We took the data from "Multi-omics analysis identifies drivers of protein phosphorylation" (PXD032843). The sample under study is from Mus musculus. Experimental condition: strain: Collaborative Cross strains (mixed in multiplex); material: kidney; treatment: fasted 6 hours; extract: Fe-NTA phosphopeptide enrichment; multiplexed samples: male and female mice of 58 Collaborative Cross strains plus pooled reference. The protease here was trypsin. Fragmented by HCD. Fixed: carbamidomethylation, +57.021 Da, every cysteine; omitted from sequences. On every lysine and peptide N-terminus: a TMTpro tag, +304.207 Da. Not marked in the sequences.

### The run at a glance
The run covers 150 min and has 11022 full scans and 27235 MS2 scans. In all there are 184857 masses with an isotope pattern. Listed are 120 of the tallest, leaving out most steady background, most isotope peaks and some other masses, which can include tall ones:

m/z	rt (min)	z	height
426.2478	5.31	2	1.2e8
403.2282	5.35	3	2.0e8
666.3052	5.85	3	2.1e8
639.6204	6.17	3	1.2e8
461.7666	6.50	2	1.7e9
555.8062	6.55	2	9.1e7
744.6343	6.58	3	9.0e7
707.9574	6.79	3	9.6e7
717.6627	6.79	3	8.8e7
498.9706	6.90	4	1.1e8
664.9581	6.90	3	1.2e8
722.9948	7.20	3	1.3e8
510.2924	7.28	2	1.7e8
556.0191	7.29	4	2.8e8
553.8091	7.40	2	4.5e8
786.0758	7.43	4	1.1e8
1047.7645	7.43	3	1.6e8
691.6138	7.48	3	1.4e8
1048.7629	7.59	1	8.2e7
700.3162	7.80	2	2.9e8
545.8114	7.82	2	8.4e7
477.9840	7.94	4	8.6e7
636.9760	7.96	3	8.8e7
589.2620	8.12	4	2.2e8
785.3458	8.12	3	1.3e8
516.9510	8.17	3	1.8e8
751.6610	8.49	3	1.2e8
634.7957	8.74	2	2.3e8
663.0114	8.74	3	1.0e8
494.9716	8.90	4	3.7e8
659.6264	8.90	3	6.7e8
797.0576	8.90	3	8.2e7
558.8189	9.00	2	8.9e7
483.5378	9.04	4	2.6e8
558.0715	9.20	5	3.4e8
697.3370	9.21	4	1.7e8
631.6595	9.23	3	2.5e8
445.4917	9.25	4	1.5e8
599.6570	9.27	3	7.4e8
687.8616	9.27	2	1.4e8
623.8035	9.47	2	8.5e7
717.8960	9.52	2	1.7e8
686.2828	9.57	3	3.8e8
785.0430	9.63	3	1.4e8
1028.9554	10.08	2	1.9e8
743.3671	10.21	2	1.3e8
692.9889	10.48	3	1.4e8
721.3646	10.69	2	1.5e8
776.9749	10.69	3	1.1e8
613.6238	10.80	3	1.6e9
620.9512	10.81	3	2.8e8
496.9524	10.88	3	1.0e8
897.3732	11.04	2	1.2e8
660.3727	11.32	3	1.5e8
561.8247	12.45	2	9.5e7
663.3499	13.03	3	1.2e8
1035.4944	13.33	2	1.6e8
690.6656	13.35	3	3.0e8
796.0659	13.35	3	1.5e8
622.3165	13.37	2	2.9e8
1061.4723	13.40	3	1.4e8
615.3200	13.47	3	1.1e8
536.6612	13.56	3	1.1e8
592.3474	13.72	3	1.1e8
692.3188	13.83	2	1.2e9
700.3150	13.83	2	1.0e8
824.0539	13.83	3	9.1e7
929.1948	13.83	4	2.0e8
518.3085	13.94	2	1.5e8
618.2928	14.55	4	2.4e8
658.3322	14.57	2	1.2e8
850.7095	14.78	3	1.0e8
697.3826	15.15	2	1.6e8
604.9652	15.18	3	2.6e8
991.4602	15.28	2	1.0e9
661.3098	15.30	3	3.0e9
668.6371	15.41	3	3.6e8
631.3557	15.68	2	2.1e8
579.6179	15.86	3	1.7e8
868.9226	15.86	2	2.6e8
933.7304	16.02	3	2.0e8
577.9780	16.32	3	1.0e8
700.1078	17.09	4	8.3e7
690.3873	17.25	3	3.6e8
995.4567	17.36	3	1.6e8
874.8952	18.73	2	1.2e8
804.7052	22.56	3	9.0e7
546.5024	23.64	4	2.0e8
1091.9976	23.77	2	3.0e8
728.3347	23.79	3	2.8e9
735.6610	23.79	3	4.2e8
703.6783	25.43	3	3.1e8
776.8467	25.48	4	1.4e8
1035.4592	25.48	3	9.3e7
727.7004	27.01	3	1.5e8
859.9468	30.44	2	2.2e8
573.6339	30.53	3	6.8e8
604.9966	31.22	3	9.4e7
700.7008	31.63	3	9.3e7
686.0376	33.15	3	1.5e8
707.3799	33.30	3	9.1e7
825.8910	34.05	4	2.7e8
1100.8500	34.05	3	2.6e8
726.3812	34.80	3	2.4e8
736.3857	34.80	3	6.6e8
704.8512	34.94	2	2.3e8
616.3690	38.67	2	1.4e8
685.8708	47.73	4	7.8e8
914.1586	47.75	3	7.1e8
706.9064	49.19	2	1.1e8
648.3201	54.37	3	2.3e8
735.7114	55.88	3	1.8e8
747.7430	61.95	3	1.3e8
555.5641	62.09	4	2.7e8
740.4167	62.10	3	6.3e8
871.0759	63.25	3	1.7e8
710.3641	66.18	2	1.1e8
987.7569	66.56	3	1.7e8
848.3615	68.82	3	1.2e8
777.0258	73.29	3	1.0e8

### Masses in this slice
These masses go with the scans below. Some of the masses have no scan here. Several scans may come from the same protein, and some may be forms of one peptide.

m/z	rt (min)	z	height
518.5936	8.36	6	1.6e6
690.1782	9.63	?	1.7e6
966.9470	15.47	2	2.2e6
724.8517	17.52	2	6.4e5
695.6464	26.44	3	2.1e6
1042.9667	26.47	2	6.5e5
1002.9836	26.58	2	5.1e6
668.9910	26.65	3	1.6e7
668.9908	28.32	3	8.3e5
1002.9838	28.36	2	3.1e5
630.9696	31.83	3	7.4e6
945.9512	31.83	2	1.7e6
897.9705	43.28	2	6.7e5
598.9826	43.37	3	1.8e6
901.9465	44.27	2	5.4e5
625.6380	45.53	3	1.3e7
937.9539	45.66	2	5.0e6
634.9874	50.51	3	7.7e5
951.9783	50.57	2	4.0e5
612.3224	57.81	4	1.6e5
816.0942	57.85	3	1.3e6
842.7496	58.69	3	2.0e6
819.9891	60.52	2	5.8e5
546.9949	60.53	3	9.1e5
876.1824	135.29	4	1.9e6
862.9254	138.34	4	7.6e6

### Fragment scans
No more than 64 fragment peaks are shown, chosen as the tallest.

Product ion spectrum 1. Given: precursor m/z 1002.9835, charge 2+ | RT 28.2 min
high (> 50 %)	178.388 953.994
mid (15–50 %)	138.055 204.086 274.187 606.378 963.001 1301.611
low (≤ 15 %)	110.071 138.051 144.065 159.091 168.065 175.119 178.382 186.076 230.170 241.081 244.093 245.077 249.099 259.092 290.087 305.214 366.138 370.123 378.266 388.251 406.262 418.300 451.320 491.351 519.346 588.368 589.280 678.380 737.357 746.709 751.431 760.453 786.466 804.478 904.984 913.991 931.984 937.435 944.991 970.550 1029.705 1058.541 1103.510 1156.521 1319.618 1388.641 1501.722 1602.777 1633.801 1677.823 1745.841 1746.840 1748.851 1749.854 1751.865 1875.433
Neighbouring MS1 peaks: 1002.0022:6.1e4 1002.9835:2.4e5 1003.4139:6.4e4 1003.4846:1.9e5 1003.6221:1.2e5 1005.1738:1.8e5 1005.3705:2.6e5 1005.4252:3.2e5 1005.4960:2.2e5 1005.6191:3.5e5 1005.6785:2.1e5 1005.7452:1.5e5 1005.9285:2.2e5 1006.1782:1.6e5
Best hit: TLSPTPS[+79.9663]AEGYQDVR [98%]
Assignments: 175.119 = y1, 274.187 = y2, 737.357 = y6, 937.435 = y8, 406.262 = b1, 519.346 = b2, 606.378 = b3, 804.478 = b5, 1103.510 = y10-H3PO4, 1301.611 = y12-H3PO4, 1388.641 = y13-H3PO4, 1501.722 = y14-H3PO4, 588.368 = b3-H2O, 786.466 = b5-H2O, 970.550 = b7-H3PO4, 1633.801 = b13-H3PO4, 378.266 = a1, 491.351 = a2, 953.994 = p-H3PO4(2+), 244.093 = internal QD, 305.214 = tag ion

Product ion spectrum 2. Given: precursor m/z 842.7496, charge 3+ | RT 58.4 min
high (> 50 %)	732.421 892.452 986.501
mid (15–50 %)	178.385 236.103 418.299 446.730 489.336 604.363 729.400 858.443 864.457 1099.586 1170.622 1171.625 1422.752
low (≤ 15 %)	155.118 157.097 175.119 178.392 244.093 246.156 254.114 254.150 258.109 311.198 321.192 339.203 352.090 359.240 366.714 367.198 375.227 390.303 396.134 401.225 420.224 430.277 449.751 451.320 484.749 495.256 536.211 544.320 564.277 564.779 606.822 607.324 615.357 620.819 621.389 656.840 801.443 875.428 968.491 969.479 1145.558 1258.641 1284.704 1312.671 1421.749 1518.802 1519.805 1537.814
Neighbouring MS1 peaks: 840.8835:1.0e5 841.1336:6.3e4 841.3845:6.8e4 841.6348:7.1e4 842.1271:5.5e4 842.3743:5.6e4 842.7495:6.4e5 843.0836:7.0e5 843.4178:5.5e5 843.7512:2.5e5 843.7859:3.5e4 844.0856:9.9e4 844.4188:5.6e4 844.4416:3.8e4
Best hit: IADQCPSS[+79.9663]LAIQENANALAR [60%]; or IADQCPS[+79.9663]SLAIQENANALAR [40%]
Localization is not certain.
Assignments under the best match: 175.119 = y1, 246.156 = y2, 359.240 = y3, 430.277 = y4, 544.320 = y5, 615.357 = y6, 729.400 = y7, 858.443 = y8, 986.501 = y9, 1099.586 = y10, 1170.622 = y11, 418.299 = b1, 489.336 = b2, 604.363 = b3, 732.421 = b4, 892.452 = b5, 968.491 = y9-H2O, 969.479 = y9-NH3, 484.749 = y9-H2O(2+), 875.428 = b5-NH3, 1145.558 = b8-H3PO4, 1258.641 = b9-H3PO4, 390.303 = a1, 864.457 = a5, 244.093 = internal DQ, 258.109 = internal QE, 352.090 = internal PSS[+79.9663], 536.211 = internal PSS[+79.9663]LA, 1171.625 = y11 M+1

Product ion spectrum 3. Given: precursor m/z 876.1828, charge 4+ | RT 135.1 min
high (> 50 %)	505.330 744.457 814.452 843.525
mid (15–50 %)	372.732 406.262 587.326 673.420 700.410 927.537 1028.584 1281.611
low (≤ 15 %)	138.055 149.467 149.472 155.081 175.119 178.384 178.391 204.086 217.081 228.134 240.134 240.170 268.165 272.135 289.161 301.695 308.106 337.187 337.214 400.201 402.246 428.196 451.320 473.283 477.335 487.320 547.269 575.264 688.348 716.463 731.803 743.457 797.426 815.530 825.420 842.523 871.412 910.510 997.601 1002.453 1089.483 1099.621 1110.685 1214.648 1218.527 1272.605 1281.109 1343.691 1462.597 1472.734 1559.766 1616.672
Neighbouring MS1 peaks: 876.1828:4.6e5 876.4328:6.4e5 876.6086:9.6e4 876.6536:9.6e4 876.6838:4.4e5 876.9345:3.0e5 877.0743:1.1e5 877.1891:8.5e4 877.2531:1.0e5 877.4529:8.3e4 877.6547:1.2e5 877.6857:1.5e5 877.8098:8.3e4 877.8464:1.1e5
Best hit: TVPAAVPGICFLS[+79.9663]GGMSEEDATLNLNAINR [85%]; or TVPAAVPGICFLSGGMS[+79.9663]EEDATLNLNAINR [15%]
Localization is not certain.
Assignments under the best match: 175.119 = y1, 289.161 = y2, 402.246 = y3, 473.283 = y4, 587.326 = y5, 700.410 = y6, 814.452 = y7, 927.537 = y8, 1028.584 = y9, 1099.621 = y10, 1214.648 = y11, 1343.691 = y12, 1472.734 = y13, 1559.766 = y14, 406.262 = b1, 505.330 = b2, 673.420 = b4, 744.457 = b5, 843.525 = b6, 997.601 = b8, 1110.685 = b9, 272.135 = y2-NH3, 797.426 = y7-NH3, 910.510 = y8-NH3, 1281.109 = y24-H3PO4(2+), 487.320 = b2-H2O, 477.335 = a2, 716.463 = a5, 815.530 = a6, 155.081 = internal PG, 217.081 = internal SE, 228.134 = internal LN, 240.134 = internal PAA, 268.165 = internal VPA, 308.106 = internal CF, 428.196 = internal PGIC, 575.264 = internal PGICF, 688.348 = internal PGICFL

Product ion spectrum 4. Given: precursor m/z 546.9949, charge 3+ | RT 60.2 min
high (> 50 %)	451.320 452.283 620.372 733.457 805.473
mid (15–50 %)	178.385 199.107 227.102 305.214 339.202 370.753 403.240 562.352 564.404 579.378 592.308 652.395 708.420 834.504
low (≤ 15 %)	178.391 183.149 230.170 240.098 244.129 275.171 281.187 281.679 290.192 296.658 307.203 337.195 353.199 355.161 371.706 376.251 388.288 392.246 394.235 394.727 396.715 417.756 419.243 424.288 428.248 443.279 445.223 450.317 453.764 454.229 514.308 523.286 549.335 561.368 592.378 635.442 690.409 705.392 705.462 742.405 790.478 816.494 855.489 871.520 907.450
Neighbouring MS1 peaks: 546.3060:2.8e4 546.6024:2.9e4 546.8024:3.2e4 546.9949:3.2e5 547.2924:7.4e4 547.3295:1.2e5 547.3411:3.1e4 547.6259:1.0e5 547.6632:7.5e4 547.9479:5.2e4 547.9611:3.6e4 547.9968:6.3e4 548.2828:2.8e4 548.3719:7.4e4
Best hit: FPALTPEQK [99%]
Assignments: 451.320 = y1, 579.378 = y2, 290.192 = y2(2+), 708.420 = y3, 805.473 = y4, 403.240 = y4(2+), 453.764 = y5(2+), 452.283 = b1, 549.335 = b2, 620.372 = b3, 733.457 = b4, 834.504 = b5, 561.368 = y2-H2O, 562.352 = y2-NH3, 281.679 = y2-NH3(2+), 690.409 = y3-H2O, 394.235 = y4-H2O(2+), 394.727 = y4-NH3(2+), 816.494 = b5-H2O, 424.288 = a1, 592.378 = a3, 705.462 = a4, 199.107 = internal TP, 227.102 = internal PE, 355.161 = internal PEQ, 305.214 = tag ion

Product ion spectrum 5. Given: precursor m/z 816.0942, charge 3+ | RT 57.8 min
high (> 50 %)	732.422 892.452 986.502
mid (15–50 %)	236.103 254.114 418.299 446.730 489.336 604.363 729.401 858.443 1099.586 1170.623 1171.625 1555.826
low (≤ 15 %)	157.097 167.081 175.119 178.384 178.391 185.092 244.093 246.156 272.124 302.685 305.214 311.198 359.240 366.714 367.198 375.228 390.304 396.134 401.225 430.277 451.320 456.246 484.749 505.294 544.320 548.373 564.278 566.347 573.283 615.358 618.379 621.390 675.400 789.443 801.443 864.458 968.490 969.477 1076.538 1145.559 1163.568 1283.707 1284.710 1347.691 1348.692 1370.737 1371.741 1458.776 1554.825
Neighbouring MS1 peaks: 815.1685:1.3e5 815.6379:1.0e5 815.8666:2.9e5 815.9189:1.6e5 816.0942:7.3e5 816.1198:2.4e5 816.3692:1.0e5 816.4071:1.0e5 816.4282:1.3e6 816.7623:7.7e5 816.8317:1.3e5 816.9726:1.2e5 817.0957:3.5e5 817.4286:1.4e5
Best hit: IADQCPSSLAIQENANALAR [99%]
Assignments: 175.119 = y1, 246.156 = y2, 359.240 = y3, 430.277 = y4, 544.320 = y5, 615.358 = y6, 729.401 = y7, 858.443 = y8, 986.502 = y9, 1099.586 = y10, 1170.623 = y11, 1283.707 = y12, 1370.737 = y13, 1554.825 = y15, 418.299 = b1, 489.336 = b2, 604.363 = b3, 732.422 = b4, 892.452 = b5, 1076.538 = b7, 1163.568 = b8, 1347.691 = b10, 968.490 = y9-H2O, 969.477 = y9-NH3, 484.749 = y9-H2O(2+), 1145.559 = b8-H2O, 390.304 = a1, 864.458 = a5, 157.097 = internal PS-CO, 167.081 = internal PS-H2O, 185.092 = internal PS, 244.093 = internal DQ, 254.114 = internal PSS-H2O, 272.124 = internal PSS, 456.246 = internal PSSLA, 305.214 = tag ion, 1171.625 = y11 M+1, 1284.710 = y12 M+1, 1348.692 = b10 M+1, 1371.741 = y13 M+1

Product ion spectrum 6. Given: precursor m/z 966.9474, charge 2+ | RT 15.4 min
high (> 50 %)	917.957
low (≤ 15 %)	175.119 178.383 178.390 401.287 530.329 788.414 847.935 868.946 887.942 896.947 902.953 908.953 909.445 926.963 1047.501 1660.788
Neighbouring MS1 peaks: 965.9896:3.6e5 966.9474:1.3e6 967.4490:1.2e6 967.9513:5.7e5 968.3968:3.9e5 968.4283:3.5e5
Best hit: S[+79.9663]SGREEDEEELLR [50%]; or SS[+79.9663]GREEDEEELLR [40%]
Localization is not certain.
Assignments under the best match: 175.119 = y1, 401.287 = y3, 530.329 = y4, 788.414 = y6, 1047.501 = b7-H3PO4, 1660.788 = b12-H3PO4, 917.957 = p-H3PO4(2+)

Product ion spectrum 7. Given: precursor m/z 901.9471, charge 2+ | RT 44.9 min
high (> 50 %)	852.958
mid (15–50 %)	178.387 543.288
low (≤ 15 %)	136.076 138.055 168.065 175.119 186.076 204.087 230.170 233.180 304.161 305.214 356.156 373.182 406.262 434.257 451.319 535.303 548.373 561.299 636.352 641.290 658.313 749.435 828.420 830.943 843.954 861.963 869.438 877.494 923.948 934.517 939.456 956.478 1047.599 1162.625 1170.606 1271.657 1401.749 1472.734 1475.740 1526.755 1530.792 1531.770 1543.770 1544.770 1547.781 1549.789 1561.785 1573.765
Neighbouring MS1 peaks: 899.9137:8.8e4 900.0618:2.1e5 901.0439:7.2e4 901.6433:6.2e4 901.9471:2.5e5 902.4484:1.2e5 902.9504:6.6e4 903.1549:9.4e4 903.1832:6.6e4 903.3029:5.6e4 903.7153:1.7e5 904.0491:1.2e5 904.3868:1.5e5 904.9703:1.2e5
Best hit: ETTIQGLDGLS[+79.9663]ER [99%]
Assignments: 175.119 = y1, 304.161 = y2, 434.257 = b1, 535.303 = b2, 636.352 = b3, 749.435 = b4, 877.494 = b5, 934.517 = b6, 1047.599 = b7, 1162.625 = b8, 373.182 = y3-H3PO4, 543.288 = y5-H3PO4, 658.313 = y6-H3PO4, 828.420 = y8-H3PO4, 956.478 = y9-H3PO4, 1170.606 = y11-H3PO4, 1271.657 = y12-H3PO4, 1401.749 = b11-H3PO4, 1530.792 = b12-H3PO4, 406.262 = a1, 852.958 = p-H3PO4(2+), 305.214 = tag ion

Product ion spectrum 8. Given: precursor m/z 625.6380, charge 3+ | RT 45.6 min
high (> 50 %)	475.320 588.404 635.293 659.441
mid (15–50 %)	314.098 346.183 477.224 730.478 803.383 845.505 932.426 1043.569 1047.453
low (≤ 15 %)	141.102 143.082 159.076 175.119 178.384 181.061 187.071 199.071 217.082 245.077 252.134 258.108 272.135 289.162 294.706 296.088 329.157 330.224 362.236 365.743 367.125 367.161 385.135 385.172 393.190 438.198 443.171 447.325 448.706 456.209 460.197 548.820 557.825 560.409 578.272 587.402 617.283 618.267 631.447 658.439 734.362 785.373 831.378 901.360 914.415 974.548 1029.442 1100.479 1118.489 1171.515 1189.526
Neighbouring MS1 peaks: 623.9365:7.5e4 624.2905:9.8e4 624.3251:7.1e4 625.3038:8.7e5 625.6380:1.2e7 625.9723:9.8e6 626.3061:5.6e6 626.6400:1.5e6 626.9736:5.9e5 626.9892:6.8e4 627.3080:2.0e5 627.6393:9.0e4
Best hit: GILAADES[+79.9663]VGTMGNR [99%]
Assignments: 175.119 = y1, 289.162 = y2, 346.183 = y3, 477.224 = y4, 578.272 = y5, 635.293 = y6, 734.362 = y7, 901.360 = y8, 362.236 = b1, 475.320 = b2, 588.404 = b3, 659.441 = b4, 730.478 = b5, 845.505 = b6, 974.548 = b7, 272.135 = y2-NH3, 329.157 = y3-NH3, 460.197 = y4-NH3, 617.283 = y6-H2O, 618.267 = y6-NH3, 803.383 = y8-H3PO4, 932.426 = y9-H3PO4, 1047.453 = y10-H3PO4, 1118.489 = y11-H3PO4, 1189.526 = y12-H3PO4, 1043.569 = b8-H3PO4, 447.325 = a2, 560.409 = a3, 631.447 = a4, 143.082 = internal AA, 159.076 = internal GT, 187.071 = internal AD, 217.082 = internal DE-CO, 245.077 = internal DE, 258.108 = internal AAD

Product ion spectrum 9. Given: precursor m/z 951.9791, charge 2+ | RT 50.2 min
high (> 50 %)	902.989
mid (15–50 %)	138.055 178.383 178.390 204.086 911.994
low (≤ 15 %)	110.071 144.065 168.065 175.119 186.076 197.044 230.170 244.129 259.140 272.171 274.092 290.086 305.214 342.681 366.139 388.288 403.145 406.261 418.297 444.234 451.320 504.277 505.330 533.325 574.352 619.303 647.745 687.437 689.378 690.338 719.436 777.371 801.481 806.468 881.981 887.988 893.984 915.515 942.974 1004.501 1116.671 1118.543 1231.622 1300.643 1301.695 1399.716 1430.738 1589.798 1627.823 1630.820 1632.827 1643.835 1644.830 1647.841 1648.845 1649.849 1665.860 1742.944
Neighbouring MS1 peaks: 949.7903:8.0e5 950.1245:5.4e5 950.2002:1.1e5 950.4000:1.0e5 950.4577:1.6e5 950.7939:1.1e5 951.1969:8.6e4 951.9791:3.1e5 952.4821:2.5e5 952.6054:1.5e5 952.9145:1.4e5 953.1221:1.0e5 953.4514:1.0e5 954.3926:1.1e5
Best hit: TVS[+79.9663]LNNLSADEVTR [99%]
Assignments: 175.119 = y1, 504.277 = y4, 619.303 = y5, 690.338 = y6, 777.371 = y7, 1004.501 = y9, 1118.543 = y10, 1231.622 = y11, 406.261 = b1, 505.330 = b2, 259.140 = y2-NH3, 1300.643 = y12-H3PO4, 574.352 = b3-H3PO4, 687.437 = b4-H3PO4, 801.481 = b5-H3PO4, 915.515 = b6-H3PO4, 1301.695 = b10-H3PO4, 1430.738 = b11-H3PO4, 902.989 = p-H3PO4(2+), 942.974 = p-H2O(2+), 403.145 = internal SADE, 305.214 = tag ion

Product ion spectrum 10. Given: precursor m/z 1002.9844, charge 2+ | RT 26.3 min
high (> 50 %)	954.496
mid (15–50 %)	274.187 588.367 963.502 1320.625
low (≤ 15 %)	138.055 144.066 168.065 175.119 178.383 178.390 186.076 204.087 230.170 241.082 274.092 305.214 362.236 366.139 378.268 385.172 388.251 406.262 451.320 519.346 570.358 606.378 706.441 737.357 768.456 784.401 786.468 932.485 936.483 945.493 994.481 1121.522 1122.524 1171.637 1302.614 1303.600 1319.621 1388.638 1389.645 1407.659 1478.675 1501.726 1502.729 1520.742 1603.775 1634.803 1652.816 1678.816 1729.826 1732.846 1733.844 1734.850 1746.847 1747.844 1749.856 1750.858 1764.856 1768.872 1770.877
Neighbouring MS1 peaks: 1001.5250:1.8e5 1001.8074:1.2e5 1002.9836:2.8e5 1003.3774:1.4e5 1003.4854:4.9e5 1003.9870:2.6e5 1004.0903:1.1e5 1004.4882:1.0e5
Same precursor as scan 1, but 2 min earlier. A modification may sit on another residue here, which would move the fragments between the two sites. The peaks in common include scan 1's b1, b2, y1, y2 and y6.
Best hit: TLS[+79.9663]PTPSAEGYQDVR [95%]
Assignments: 175.119 = y1, 274.187 = y2, 737.357 = y6, 1121.522 = y10, 1319.621 = y12, 406.262 = b1, 519.346 = b2, 1388.638 = y13-H3PO4, 1501.726 = y14-H3PO4, 588.367 = b3-H3PO4, 786.468 = b5-H3PO4, 378.268 = a1, 385.172 = internal PSAE, 305.214 = tag ion, 1122.524 = y10 M+1

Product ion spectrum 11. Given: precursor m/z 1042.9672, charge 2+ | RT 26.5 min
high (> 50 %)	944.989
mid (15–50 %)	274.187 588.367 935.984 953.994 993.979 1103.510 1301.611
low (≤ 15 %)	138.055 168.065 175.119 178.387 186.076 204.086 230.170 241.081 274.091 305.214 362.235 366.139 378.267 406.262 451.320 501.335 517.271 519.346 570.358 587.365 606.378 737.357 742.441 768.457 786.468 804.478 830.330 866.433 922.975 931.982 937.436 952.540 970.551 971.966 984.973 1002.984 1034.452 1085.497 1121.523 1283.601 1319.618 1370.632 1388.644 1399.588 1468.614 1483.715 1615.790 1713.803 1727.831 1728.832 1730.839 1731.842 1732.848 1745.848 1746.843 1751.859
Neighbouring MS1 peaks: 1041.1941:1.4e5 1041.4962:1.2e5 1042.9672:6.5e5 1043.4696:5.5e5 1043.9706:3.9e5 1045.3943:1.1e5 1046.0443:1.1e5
Against scan 10, the neutral mass is about 79.97 Da heavier. The peaks in common include scan 10's b1, b2, y1, y2 and y6. Shifted by that mass: that scan's y12 to 1399.588.
Best hit: TLS[+79.9663]PTPS[+79.9663]AEGYQDVR [85%]; or TLS[+79.9663]PT[+79.9663]PSAEGYQDVR [5%]
Localization is not certain.
Assignments under the best match: 175.119 = y1, 274.187 = y2, 517.271 = y4, 737.357 = y6, 937.436 = y8, 1399.588 = y12, 406.262 = b1, 519.346 = b2, 1103.510 = y10-H3PO4, 1301.611 = y12-H3PO4, 1468.614 = y13-H3PO4, 501.335 = b2-H2O, 588.367 = b3-H3PO4, 786.468 = b5-H3PO4, 378.267 = a1, 993.979 = p-H3PO4(2+), 1034.452 = p-NH3(2+), 305.214 = tag ion

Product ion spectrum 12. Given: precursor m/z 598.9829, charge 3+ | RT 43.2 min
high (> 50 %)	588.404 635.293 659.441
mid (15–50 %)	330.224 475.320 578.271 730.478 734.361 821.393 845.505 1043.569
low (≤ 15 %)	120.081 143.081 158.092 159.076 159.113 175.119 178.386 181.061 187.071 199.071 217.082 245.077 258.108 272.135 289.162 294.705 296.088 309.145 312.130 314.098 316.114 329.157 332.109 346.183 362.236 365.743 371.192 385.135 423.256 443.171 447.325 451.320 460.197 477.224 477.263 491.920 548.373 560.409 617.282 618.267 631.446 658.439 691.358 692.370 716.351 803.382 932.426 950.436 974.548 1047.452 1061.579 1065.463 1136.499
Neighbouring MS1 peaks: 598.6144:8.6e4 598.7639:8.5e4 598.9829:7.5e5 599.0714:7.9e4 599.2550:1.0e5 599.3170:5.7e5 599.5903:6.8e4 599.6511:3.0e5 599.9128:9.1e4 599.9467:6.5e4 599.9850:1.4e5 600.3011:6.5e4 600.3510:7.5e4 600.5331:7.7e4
Relative to scan 8, the neutral mass is about 79.97 Da lighter. The peaks in common include scan 8's b7, y1, y2, y3, y4, y5, y6 and y7. Moved by the same mass: scan 8's y8 to 821.393.
Best hit: GILAADESVGTMGNR [99%]
Assignments: 175.119 = y1, 289.162 = y2, 346.183 = y3, 477.224 = y4, 578.271 = y5, 635.293 = y6, 734.361 = y7, 821.393 = y8, 950.436 = y9, 1065.463 = y10, 1136.499 = y11, 362.236 = b1, 475.320 = b2, 588.404 = b3, 659.441 = b4, 730.478 = b5, 845.505 = b6, 974.548 = b7, 1061.579 = b8, 158.092 = y1-NH3, 272.135 = y2-NH3, 329.157 = y3-NH3, 460.197 = y4-NH3, 617.282 = y6-H2O, 618.267 = y6-NH3, 309.145 = y6-H2O(2+), 716.351 = y7-H2O, 803.382 = y8-H2O, 932.426 = y9-H2O, 1047.452 = y10-H2O, 1043.569 = b8-H2O, 447.325 = a2, 560.409 = a3, 631.446 = a4, 143.081 = internal AA, 159.076 = internal GT, 187.071 = internal AD, 199.071 = internal ES-H2O, 217.082 = internal ES, 245.077 = internal DE, 258.108 = internal AAD, 314.098 = internal DES-H2O, 316.114 = internal ADE, 332.109 = internal DES, 371.192 = internal LAAD

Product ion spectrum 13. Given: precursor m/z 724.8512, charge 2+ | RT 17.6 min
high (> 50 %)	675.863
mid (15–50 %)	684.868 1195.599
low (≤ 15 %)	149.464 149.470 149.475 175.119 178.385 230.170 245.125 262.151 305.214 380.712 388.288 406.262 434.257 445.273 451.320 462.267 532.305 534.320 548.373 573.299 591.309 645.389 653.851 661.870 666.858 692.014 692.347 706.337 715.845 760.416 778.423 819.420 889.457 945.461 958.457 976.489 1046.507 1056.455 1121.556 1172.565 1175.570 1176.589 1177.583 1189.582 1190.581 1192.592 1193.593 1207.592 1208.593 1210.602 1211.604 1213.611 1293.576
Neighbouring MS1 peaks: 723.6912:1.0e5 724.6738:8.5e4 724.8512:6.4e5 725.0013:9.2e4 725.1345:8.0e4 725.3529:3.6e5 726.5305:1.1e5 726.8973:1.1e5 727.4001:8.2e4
Best hit: TGS[+79.9663]LDESLSR [95%]
Assignments: 175.119 = y1, 262.151 = y2, 462.267 = y4, 591.309 = y5, 706.337 = y6, 819.420 = y7, 406.262 = b1, 245.125 = y2-NH3, 573.299 = y5-H2O, 945.461 = y9-H3PO4, 445.273 = b2-H2O, 532.305 = b3-H3PO4, 645.389 = b4-H3PO4, 760.416 = b5-H3PO4, 889.457 = b6-H3PO4, 976.489 = b7-H3PO4, 1056.455 = b7-H2O, 675.863 = p-H3PO4(2+), 715.845 = p-H2O(2+), 305.214 = tag ion

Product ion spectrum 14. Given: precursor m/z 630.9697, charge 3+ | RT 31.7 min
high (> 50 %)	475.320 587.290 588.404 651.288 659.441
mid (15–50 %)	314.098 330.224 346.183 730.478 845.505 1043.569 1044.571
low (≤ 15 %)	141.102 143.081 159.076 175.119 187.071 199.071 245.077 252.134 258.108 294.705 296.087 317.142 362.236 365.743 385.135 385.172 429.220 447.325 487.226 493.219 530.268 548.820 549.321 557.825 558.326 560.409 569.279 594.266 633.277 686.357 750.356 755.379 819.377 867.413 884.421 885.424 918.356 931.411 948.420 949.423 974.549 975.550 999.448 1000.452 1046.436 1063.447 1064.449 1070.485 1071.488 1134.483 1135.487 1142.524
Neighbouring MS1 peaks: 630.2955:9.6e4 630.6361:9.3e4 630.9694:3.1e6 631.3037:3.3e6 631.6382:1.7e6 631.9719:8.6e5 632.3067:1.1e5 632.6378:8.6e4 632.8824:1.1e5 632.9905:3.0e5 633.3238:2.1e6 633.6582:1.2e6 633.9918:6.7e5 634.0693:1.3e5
Against scan 8, the neutral mass is about 16.00 Da heavier. Recurring here: scan 8's b2, b3, b4, b5, b6, b7, y1 and y3. Moved by the same mass: scan 8's y4 to 493.219, y5 to 594.266, y6 to 651.288, y7 to 750.356.
Best hit: GILAADES[+79.9663]VGTM[+15.9949]GNR [99%]
Assignments: 175.119 = y1, 346.183 = y3, 493.219 = y4, 594.266 = y5, 651.288 = y6, 750.356 = y7, 362.236 = b1, 475.320 = b2, 588.404 = b3, 659.441 = b4, 730.478 = b5, 845.505 = b6, 974.549 = b7, 429.220 = y4-CH4SO, 530.268 = y5-CH4SO, 587.290 = y6-CH4SO, 633.277 = y6-H2O, 317.142 = y6-H2O(2+), 686.357 = y7-CH4SO, 819.377 = y8-H3PO4, 948.420 = y9-H3PO4, 1063.447 = y10-H3PO4, 1134.483 = y11-H3PO4, 1043.569 = b8-H3PO4, 447.325 = a2, 560.409 = a3, 143.081 = internal AA, 159.076 = internal GT, 187.071 = internal AD, 245.077 = internal DE, 258.108 = internal AAD, 949.423 = y9-H3PO4 M+1

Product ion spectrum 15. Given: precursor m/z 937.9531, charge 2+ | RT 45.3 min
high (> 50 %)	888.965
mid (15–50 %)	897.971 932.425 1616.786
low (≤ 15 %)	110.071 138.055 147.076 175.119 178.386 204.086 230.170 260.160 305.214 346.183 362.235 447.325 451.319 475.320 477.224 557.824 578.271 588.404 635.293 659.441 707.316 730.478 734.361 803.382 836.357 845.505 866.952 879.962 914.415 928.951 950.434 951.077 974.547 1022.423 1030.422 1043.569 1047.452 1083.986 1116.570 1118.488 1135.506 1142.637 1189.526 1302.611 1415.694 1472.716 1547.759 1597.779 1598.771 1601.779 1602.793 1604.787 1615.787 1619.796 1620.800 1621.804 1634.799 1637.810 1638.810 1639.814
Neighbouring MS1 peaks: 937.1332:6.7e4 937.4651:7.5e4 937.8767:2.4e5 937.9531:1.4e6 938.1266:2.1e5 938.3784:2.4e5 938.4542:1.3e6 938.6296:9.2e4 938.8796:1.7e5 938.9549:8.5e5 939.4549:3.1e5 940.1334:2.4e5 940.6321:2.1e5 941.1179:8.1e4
Same neutral mass as scan 8, at another charge and at about the same time. Shared peaks include that scan's b6, b7, y1, y3, y4, y5, y6 and y7.
Best hit: GILAADES[+79.9663]VGTMGNR [99%]
Assignments: 175.119 = y1, 346.183 = y3, 477.224 = y4, 578.271 = y5, 635.293 = y6, 734.361 = y7, 362.235 = b1, 475.320 = b2, 588.404 = b3, 659.441 = b4, 730.478 = b5, 845.505 = b6, 974.547 = b7, 803.382 = y8-H3PO4, 932.425 = y9-H3PO4, 1047.452 = y10-H3PO4, 1118.488 = y11-H3PO4, 1189.526 = y12-H3PO4, 1302.611 = y13-H3PO4, 1415.694 = y14-H3PO4, 1043.569 = b8-H3PO4, 1142.637 = b9-H3PO4, 447.325 = a2, 888.965 = p-H3PO4(2+), 928.951 = p-H2O(2+), 305.214 = tag ion

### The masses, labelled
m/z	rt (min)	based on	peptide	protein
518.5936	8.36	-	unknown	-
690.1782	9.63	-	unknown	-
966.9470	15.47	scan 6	S[+79.9663]SGREEDEEELLR (site uncertain)	Ablim1
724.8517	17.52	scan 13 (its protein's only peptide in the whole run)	TGS[+79.9663]LDESLSR	Prob1 (rests on one peptide)
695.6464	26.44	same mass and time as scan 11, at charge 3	TLS[+79.9663]PTPS[+79.9663]AEGYQDVR (site uncertain)	Ablim1
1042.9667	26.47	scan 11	TLS[+79.9663]PTPS[+79.9663]AEGYQDVR (site uncertain)	Ablim1
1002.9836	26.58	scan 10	TLS[+79.9663]PTPSAEGYQDVR	Ablim1
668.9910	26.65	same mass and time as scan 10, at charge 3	TLS[+79.9663]PTPSAEGYQDVR	Ablim1
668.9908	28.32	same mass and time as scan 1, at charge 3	TLSPTPS[+79.9663]AEGYQDVR	Ablim1
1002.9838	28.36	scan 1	TLSPTPS[+79.9663]AEGYQDVR	Ablim1
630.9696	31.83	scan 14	GILAADES[+79.9663]VGTM[+15.9949]GNR	Aldob
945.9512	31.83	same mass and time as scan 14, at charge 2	GILAADES[+79.9663]VGTM[+15.9949]GNR	Aldob
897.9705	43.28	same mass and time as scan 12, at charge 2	GILAADESVGTMGNR	Aldob
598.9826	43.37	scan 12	GILAADESVGTMGNR	Aldob
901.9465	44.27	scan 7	ETTIQGLDGLS[+79.9663]ER	Aldob
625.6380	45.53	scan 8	GILAADES[+79.9663]VGTMGNR	Aldob
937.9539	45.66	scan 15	GILAADES[+79.9663]VGTMGNR	Aldob
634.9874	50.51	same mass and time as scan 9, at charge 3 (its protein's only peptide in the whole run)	TVS[+79.9663]LNNLSADEVTR	Ndufa2 (rests on one peptide)
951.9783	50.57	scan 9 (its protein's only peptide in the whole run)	TVS[+79.9663]LNNLSADEVTR	Ndufa2 (rests on one peptide)
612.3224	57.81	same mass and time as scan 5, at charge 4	IADQCPSSLAIQENANALAR	Aldob
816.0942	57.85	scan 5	IADQCPSSLAIQENANALAR	Aldob
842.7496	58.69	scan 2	IADQCPSS[+79.9663]LAIQENANALAR (site uncertain)	Aldob
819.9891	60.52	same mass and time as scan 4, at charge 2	FPALTPEQK	Aldob
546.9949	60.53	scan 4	FPALTPEQK	Aldob
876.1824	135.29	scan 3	TVPAAVPGICFLS[+79.9663]GGMSEEDATLNLNAINR (site uncertain)	Aldob
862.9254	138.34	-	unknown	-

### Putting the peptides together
- Scans 1, 6, 10 and 11: 2 peptides of Actin-binding LIM protein 1 (Ablim1, Q8K4G5). These scans cover residues 473-487 and 670-682 of its 861 residues.
- Scans 2, 3, 4, 5, 7, 8, 12, 14 and 15: 5 peptides of Fructose-bisphosphate aldolase B (Aldob, Q91Y97). These scans cover residues 5-13, 29-43, 122-134, 154-173 and 260-289 of its 364 residues.